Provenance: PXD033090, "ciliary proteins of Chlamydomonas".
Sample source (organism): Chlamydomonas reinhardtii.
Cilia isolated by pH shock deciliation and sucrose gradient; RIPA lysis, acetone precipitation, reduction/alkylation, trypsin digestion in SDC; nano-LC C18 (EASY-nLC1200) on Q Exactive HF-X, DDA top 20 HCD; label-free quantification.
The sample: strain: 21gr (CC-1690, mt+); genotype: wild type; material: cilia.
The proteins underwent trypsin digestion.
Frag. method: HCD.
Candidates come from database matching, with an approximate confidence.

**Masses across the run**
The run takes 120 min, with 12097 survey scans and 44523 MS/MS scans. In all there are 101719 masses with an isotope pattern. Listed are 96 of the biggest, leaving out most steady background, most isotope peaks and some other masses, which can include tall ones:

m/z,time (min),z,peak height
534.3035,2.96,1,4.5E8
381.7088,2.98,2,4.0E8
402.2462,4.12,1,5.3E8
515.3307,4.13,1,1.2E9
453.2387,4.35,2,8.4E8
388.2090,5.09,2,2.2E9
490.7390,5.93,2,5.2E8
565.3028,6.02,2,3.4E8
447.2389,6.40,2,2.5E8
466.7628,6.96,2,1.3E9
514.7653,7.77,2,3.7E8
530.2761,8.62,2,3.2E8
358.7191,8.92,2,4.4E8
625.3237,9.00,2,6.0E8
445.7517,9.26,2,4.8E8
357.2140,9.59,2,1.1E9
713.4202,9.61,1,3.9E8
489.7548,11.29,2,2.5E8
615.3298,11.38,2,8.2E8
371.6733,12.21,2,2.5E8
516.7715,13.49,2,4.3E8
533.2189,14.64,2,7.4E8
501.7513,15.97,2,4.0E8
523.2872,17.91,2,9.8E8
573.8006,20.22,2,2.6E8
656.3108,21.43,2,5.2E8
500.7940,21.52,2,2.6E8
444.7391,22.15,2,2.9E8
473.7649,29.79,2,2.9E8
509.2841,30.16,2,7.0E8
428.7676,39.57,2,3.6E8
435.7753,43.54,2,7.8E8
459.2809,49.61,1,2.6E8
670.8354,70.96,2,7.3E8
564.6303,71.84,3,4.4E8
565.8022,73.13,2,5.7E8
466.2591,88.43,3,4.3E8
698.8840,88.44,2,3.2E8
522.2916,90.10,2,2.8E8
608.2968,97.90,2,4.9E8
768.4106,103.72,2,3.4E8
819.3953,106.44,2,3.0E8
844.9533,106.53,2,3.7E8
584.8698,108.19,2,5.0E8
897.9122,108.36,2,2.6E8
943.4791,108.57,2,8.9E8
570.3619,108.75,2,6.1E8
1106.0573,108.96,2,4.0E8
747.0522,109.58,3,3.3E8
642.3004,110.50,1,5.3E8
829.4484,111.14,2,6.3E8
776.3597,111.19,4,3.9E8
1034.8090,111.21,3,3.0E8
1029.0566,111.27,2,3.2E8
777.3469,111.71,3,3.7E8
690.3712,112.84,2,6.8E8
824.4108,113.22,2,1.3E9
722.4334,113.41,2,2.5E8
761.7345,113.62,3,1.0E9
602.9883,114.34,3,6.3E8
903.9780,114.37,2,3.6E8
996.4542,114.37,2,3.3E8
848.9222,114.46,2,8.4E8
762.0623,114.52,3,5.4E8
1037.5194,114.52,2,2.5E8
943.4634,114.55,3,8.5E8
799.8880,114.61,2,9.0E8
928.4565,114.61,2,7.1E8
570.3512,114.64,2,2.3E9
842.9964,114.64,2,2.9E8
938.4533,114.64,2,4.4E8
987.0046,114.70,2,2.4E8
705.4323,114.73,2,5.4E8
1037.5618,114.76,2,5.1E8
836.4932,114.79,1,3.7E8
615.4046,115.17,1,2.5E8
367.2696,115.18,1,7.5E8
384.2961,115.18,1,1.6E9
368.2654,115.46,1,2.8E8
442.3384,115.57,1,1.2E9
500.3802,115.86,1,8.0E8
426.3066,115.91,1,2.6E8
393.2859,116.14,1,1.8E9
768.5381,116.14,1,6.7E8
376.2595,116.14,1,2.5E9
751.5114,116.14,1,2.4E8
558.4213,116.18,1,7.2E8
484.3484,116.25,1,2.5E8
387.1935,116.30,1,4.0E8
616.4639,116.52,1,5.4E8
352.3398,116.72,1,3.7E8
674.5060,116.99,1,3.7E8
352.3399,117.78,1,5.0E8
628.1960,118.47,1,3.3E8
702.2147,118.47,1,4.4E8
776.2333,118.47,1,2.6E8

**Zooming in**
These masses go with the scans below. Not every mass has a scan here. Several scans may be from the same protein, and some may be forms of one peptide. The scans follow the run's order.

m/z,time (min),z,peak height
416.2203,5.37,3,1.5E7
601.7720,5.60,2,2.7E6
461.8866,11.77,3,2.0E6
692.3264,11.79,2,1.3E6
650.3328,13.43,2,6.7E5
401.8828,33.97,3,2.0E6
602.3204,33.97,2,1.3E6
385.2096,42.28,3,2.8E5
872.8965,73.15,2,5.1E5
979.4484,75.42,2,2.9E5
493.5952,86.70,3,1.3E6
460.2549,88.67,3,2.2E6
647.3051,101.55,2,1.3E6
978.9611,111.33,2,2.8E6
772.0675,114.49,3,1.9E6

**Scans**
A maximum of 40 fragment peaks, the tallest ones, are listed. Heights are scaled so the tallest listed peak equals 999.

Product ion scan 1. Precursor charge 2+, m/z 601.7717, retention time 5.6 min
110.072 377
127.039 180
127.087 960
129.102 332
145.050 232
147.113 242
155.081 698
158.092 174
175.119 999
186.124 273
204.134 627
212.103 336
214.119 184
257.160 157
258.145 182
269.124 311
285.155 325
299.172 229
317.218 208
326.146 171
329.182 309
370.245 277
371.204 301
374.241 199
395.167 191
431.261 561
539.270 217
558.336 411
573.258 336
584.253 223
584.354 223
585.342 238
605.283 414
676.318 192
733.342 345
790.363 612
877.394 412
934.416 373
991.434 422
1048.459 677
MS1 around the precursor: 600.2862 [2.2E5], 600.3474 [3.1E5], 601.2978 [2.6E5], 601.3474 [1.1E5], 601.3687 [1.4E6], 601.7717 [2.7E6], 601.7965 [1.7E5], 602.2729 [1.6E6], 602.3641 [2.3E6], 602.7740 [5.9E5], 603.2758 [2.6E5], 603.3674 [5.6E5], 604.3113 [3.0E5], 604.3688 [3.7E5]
Candidates, best first:
1. GPGGGSGGAGGGAGMR	0.99
Annotation:
110.072 377 ?
127.039 180 ?
127.087 960 a2
129.102 332 ?
145.050 232 ?
147.113 242 ?
155.081 698 b2
158.092 174 y1-NH3
175.119 999 y1
186.124 273 ?
204.134 627 ?
212.103 336 b3
214.119 184 ?
257.160 157 ?
258.145 182 ?
269.124 311 b4
285.155 325 ?
299.172 229 ?
317.218 208 ?
326.146 171 b5
329.182 309 ?
370.245 277 ?
371.204 301 ?
374.241 199 ?
395.167 191 b6-H2O
431.261 561 ?
539.270 217 ?
558.336 411 ?
573.258 336 y15++
584.253 223 ?
584.354 223 ?
585.342 238 ?
605.283 414 y7
676.318 192 y8
733.342 345 y9
790.363 612 y10
877.394 412 y11
934.416 373 y12
991.434 422 y13
1048.459 677 y14

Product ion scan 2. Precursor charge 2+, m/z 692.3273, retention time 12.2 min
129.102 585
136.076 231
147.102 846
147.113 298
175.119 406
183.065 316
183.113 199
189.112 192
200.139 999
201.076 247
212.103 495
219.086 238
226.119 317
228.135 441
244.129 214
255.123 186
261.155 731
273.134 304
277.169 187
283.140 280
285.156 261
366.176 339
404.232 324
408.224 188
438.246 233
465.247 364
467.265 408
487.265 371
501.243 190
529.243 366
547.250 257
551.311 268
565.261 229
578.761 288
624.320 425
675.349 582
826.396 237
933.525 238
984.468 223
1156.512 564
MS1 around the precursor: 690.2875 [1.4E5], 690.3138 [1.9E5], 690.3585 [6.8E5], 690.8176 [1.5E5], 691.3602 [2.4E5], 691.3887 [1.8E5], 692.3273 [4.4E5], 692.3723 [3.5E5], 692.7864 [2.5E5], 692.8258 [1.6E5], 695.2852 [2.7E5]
Candidates, best first:
1. NLGDGTAMHGASPR	0.99
Annotation:
129.102 585 ?
136.076 231 ?
147.102 846 ?
147.113 298 ?
175.119 406 y1
183.065 316 ?
183.113 199 ?
189.112 192 ?
200.139 999 a2
201.076 247 ?
212.103 495 ?
219.086 238 ?
226.119 317 ?
228.135 441 b2
244.129 214 ?
255.123 186 ?
261.155 731 ?
273.134 304 ?
277.169 187 ?
283.140 280 ?
285.156 261 b3
366.176 339 ?
404.232 324 ?
408.224 188 ?
438.246 233 ?
465.247 364 ?
467.265 408 ?
487.265 371 y5
501.243 190 ?
529.243 366 ?
547.250 257 ?
551.311 268 ?
565.261 229 ?
578.761 288 y12++
624.320 425 y6
675.349 582 ?
826.396 237 y8
933.525 238 ?
984.468 223 y10
1156.512 564 y12

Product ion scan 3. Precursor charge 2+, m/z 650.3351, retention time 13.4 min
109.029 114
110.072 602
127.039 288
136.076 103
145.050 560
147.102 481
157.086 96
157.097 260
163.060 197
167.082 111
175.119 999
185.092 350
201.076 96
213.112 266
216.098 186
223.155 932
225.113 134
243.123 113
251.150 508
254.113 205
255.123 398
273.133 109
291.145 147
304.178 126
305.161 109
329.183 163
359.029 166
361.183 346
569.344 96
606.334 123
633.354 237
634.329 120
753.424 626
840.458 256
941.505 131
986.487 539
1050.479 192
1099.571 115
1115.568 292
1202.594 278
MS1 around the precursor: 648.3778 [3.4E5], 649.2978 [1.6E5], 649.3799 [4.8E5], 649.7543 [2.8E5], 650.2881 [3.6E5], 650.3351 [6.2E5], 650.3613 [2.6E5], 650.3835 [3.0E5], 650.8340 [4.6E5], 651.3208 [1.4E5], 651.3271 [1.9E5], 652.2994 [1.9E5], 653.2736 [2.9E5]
Candidates, best first:
1. PSSSTSPSPSPIR	0.99
Annotation:
109.029 114 ?
110.072 602 ?
127.039 288 ?
136.076 103 ?
145.050 560 ?
147.102 481 ?
157.086 96 ?
157.097 260 a2
163.060 197 ?
167.082 111 b2-H2O
175.119 999 y1
185.092 350 b2
201.076 96 ?
213.112 266 ?
216.098 186 ?
223.155 932 ?
225.113 134 ?
243.123 113 ?
251.150 508 ?
254.113 205 b3-H2O
255.123 398 ?
273.133 109 ?
291.145 147 ?
304.178 126 ?
305.161 109 ?
329.183 163 ?
359.029 166 ?
361.183 346 ?
569.344 96 y5
606.334 123 ?
633.354 237 ?
634.329 120 ?
753.424 626 y7
840.458 256 y8
941.505 131 y9
986.487 539 ?
1050.479 192 ?
1099.571 115 ?
1115.568 292 y11
1202.594 278 y12

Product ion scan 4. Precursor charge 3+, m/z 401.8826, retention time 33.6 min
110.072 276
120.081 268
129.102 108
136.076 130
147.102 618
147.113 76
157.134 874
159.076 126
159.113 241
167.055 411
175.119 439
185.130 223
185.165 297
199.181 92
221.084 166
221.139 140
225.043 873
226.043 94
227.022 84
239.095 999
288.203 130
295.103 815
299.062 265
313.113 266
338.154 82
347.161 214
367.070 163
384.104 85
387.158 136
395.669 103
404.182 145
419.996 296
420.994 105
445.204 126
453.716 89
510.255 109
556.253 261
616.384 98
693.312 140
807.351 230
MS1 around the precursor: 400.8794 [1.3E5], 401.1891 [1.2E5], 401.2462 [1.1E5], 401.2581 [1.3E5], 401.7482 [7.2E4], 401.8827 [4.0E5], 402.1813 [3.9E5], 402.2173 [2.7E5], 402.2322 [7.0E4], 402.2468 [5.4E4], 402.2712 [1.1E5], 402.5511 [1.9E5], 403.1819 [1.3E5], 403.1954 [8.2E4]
Candidates, best first:
1. ALLVNHSYMR	0.99
Annotation:
110.072 276 imm(H)
120.081 268 ?
129.102 108 ?
136.076 130 imm(Y)
147.102 618 ?
147.113 76 ?
157.134 874 a2
159.076 126 ?
159.113 241 ?
167.055 411 ?
175.119 439 y1
185.130 223 b2
185.165 297 ?
199.181 92 ?
221.084 166 ?
221.139 140 ?
225.043 873 ?
226.043 94 ?
227.022 84 ?
239.095 999 ?
288.203 130 ?
295.103 815 ?
299.062 265 ?
313.113 266 ?
338.154 82 y5-H2O++
347.161 214 y5++
367.070 163 ?
384.104 85 ?
387.158 136 ?
395.669 103 y6-NH3++
404.182 145 y6++
419.996 296 ?
420.994 105 ?
445.204 126 y7-NH3++
453.716 89 y7++
510.255 109 y8++
556.253 261 y4
616.384 98 ?
693.312 140 y5
807.351 230 y6

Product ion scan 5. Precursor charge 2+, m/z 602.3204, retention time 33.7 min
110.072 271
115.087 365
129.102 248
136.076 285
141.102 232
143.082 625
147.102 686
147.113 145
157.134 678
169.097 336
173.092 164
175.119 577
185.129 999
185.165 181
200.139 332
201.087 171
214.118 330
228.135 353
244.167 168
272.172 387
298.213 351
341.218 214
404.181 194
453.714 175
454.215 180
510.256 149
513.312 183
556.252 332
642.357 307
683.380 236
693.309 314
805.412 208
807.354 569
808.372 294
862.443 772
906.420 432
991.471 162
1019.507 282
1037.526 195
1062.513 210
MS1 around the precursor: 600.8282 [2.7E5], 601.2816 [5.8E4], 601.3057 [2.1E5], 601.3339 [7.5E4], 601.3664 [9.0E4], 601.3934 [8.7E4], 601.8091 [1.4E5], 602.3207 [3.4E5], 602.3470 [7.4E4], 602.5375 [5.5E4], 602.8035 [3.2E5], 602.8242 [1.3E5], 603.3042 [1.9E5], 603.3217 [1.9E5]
Same neutral mass as scan 4, in a different charge state and at about the same time. Recurring here: that scan's b2, y1, y4, y5, y6, y6++, y7++ and y8++.
Candidates, best first:
1. ALLVNHSYMR	0.99
Annotation:
110.072 271 imm(H)
115.087 365 ?
129.102 248 ?
136.076 285 imm(Y)
141.102 232 ?
143.082 625 ?
147.102 686 ?
147.113 145 ?
157.134 678 a2
169.097 336 ?
173.092 164 ?
175.119 577 y1
185.129 999 b2
185.165 181 ?
200.139 332 ?
201.087 171 ?
214.118 330 ?
228.135 353 ?
244.167 168 ?
272.172 387 ?
298.213 351 b3
341.218 214 ?
404.181 194 y6++
453.714 175 y7++
454.215 180 y7++ isotope
510.256 149 y8++
513.312 183 ?
556.252 332 y4
642.357 307 ?
683.380 236 ?
693.309 314 y5
805.412 208 ?
807.354 569 y6
808.372 294 ?
862.443 772 ?
906.420 432 y7
991.471 162 ?
1019.507 282 y8
1037.526 195 ?
1062.513 210 ?
Probable co-eluting peptide: AAAEGYEQLPR (2+), giving b2 = 143.082, b3 = 214.118, y2 = 272.172, y4 = 513.312, y5 = 642.357, y7 = 862.443, y9 = 1062.513

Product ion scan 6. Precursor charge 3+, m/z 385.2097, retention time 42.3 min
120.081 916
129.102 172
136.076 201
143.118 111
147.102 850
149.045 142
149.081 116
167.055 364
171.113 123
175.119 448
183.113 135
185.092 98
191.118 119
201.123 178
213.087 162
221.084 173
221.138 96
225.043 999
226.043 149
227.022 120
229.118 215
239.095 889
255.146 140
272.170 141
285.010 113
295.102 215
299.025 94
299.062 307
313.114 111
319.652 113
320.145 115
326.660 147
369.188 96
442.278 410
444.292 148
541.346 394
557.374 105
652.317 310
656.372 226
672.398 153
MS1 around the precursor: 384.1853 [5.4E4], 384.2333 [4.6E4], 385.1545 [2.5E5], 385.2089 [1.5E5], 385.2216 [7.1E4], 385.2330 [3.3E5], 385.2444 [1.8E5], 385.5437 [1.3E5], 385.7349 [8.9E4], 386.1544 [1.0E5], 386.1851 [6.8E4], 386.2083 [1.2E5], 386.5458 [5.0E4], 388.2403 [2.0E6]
Candidates, best first: unassigned

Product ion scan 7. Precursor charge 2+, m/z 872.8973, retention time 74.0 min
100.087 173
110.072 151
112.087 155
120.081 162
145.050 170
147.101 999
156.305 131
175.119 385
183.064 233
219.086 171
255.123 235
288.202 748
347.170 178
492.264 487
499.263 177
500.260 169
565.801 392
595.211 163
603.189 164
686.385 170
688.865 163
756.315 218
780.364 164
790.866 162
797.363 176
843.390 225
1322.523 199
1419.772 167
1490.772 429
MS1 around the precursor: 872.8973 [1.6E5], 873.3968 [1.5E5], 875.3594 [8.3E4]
Candidates, best first: unassigned

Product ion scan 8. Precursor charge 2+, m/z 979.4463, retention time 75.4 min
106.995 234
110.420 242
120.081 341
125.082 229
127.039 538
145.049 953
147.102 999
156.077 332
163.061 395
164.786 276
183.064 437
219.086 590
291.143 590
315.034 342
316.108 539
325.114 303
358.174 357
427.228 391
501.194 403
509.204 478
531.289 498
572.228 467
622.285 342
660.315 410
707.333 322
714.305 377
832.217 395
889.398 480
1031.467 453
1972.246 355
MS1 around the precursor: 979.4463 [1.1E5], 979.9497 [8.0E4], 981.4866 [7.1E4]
Candidates, best first: unassigned

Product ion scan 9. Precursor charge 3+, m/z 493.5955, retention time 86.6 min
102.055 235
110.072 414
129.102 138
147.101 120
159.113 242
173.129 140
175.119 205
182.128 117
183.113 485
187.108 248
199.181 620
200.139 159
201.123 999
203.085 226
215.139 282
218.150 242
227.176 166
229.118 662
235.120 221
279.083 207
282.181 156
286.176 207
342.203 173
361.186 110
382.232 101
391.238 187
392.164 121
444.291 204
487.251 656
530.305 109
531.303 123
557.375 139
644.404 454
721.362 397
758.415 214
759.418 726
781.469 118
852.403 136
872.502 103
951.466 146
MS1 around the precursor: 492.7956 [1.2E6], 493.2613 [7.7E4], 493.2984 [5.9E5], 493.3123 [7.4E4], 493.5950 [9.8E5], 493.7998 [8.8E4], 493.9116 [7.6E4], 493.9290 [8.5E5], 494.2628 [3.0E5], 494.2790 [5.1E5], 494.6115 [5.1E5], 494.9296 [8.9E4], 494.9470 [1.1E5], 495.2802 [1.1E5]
Candidates, best first:
1. VELSVVMPHPGDAK	0.99
Annotation:
102.055 235 imm(E)
110.072 414 imm(H)
129.102 138 y1-H2O
147.101 120 ?
159.113 242 internal SV-CO
173.129 140 ?
175.119 205 ?
182.128 117 ?
183.113 485 ?
187.108 248 internal SV
199.181 620 ?
200.139 159 y2-H2O
201.123 999 a2
203.085 226 ?
215.139 282 ?
218.150 242 y2
227.176 166 ?
229.118 662 b2
235.120 221 internal PH
279.083 207 ?
282.181 156 ?
286.176 207 internal SVV
342.203 173 b3
361.186 110 y7++
382.232 101 ?
391.238 187 ?
392.164 121 ?
444.291 204 ?
487.251 656 y5
530.305 109 ?
531.303 123 ?
557.375 139 ?
644.404 454 ?
721.362 397 y7
758.415 214 b7
759.418 726 ?
781.469 118 ?
852.403 136 y8
872.502 103 ?
951.466 146 y9

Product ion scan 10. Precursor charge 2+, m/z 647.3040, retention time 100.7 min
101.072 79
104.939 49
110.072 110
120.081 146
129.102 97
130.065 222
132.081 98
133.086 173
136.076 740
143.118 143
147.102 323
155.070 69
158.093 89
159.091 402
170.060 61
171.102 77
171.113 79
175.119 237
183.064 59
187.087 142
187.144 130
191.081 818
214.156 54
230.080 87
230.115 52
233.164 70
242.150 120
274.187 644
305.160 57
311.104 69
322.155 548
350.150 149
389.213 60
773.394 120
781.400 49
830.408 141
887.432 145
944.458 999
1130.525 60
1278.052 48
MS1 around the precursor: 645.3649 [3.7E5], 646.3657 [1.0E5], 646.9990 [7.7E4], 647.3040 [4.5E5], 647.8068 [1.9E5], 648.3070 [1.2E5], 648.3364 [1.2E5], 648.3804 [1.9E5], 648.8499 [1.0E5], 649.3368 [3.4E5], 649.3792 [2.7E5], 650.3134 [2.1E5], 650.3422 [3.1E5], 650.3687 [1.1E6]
Candidates, best first:
1. YWGGGPWTDVR	0.99
Annotation:
101.072 79 ?
104.939 49 ?
110.072 110 ?
120.081 146 ?
129.102 97 ?
130.065 222 ?
132.081 98 ?
133.086 173 ?
136.076 740 imm(Y)
143.118 143 ?
147.102 323 ?
155.070 69 ?
158.093 89 y1-NH3
159.091 402 imm(W)
170.060 61 ?
171.102 77 ?
171.113 79 ?
175.119 237 y1
183.064 59 ?
187.087 142 ?
187.144 130 ?
191.081 818 ?
214.156 54 ?
230.080 87 ?
230.115 52 ?
233.164 70 ?
242.150 120 ?
274.187 644 y2
305.160 57 ?
311.104 69 ?
322.155 548 a2
350.150 149 b2
389.213 60 y3
773.394 120 y6
781.400 49 ?
830.408 141 y7
887.432 145 y8
944.458 999 y9
1130.525 60 y10
1278.052 48 ?

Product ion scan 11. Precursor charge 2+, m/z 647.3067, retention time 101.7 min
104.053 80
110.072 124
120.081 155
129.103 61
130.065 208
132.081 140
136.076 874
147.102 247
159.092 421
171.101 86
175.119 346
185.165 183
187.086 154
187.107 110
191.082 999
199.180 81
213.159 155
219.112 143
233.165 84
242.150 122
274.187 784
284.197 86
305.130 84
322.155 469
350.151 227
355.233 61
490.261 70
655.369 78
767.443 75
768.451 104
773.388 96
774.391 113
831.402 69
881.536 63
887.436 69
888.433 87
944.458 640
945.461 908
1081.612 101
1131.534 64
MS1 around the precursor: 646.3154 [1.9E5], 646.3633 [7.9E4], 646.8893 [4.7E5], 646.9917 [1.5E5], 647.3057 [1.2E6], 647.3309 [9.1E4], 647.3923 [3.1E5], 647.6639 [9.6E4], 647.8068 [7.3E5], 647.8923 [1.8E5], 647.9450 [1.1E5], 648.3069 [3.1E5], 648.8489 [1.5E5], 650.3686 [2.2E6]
The same precursor as scan 10. Recurring here: that scan's b2, y1, y2, y6, y8 and y9.
Candidates, best first:
1. YWGGGPWTDVR	0.99
Annotation:
104.053 80 ?
110.072 124 ?
120.081 155 ?
129.103 61 ?
130.065 208 ?
132.081 140 ?
136.076 874 imm(Y)
147.102 247 ?
159.092 421 imm(W)
171.101 86 ?
175.119 346 y1
185.165 183 ?
187.086 154 ?
187.107 110 ?
191.082 999 ?
199.180 81 ?
213.159 155 ?
219.112 143 ?
233.165 84 ?
242.150 122 ?
274.187 784 y2
284.197 86 ?
305.130 84 ?
322.155 469 a2
350.151 227 b2
355.233 61 ?
490.261 70 y4
655.369 78 ?
767.443 75 ?
768.451 104 ?
773.388 96 y6
774.391 113 ?
831.402 69 ?
881.536 63 ?
887.436 69 y8
888.433 87 ?
944.458 640 y9
945.461 908 ?
1081.612 101 ?
1131.534 64 ?

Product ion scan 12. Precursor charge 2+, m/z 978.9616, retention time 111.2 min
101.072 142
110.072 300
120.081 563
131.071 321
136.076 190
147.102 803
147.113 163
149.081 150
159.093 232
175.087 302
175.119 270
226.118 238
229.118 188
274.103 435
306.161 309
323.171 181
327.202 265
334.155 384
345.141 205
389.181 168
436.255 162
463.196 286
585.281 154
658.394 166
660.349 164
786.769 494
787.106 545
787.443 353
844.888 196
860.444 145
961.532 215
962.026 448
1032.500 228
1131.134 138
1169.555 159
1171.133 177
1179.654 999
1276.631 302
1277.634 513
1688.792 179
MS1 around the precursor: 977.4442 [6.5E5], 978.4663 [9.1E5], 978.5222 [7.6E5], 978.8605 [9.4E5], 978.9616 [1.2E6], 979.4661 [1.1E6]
Candidates, best first:
1. TGDAFSTPYQLDAWQQK as its M+1 isotope	0.65
Annotation:
101.072 142 imm(Q)
110.072 300 ?
120.081 563 imm(F)
131.071 321 ?
136.076 190 imm(Y)
147.102 803 ?
147.113 163 y1
149.081 150 ?
159.093 232 imm(W)
175.087 302 ?
175.119 270 ?
226.118 238 ?
229.118 188 ?
274.103 435 b3
306.161 309 ?
323.171 181 ?
327.202 265 ?
334.155 384 ?
345.141 205 b4
389.181 168 ?
436.255 162 ?
463.196 286 ?
585.281 154 ?
658.394 166 ?
660.349 164 y5
786.769 494 ?
787.106 545 ?
787.443 353 ?
844.888 196 ?
860.444 145 ?
961.532 215 ?
962.026 448 ?
1032.500 228 ?
1131.134 138 ?
1169.555 159 ?
1171.133 177 ?
1179.654 999 ?
1276.631 302 y10
1277.634 513 y10 isotope
1688.792 179 ?

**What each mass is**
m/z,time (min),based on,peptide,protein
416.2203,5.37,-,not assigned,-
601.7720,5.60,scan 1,GPGGGSGGAGGGAGMR,Uncharacterized protein (A0A2K3D8N7)
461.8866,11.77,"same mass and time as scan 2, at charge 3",NLGDGTAMHGASPR,Heterokaryon incompatibility domain-containing protein (A0A2K3DGA6)
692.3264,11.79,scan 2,NLGDGTAMHGASPR,Heterokaryon incompatibility domain-containing protein (A0A2K3DGA6)
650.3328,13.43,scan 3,PSSSTSPSPSPIR,Uncharacterized protein (A0A2K3D8N7)
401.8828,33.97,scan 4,ALLVNHSYMR,Heterokaryon incompatibility domain-containing protein (A0A2K3DGA6)
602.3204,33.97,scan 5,ALLVNHSYMR,Heterokaryon incompatibility domain-containing protein (A0A2K3DGA6)
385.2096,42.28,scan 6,not assigned,-
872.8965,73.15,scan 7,not assigned,-
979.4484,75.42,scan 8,not assigned,-
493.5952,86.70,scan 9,VELSVVMPHPGDAK,Heterokaryon incompatibility domain-containing protein (A0A2K3DGA6)
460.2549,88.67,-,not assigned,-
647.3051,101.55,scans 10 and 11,YWGGGPWTDVR,Heterokaryon incompatibility domain-containing protein (A0A2K3DGA6)
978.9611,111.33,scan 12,TGDAFSTPYQLDAWQQK as its M+1 isotope (uncertain),"Heterokaryon incompatibility domain-containing protein (A0A2K3DGA6), if the peptide is right"
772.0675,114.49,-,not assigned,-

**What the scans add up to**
- Scans 1 and 3: 2 peptides of Uncharacterized protein (CHLRE_11g480600v5, A0A2K3D8N7). These scans cover residues 156-168 and 336-351 of its 446 residues.
- Scans 2, 4, 5, 9, 10 and 11: 4 peptides of Heterokaryon incompatibility domain-containing protein (CHLRE_08g358564v5, A0A2K3DGA6). These scans cover residues 200-209, 420-433 and 511-535 of its 878 residues. Scan 12 may belong here too.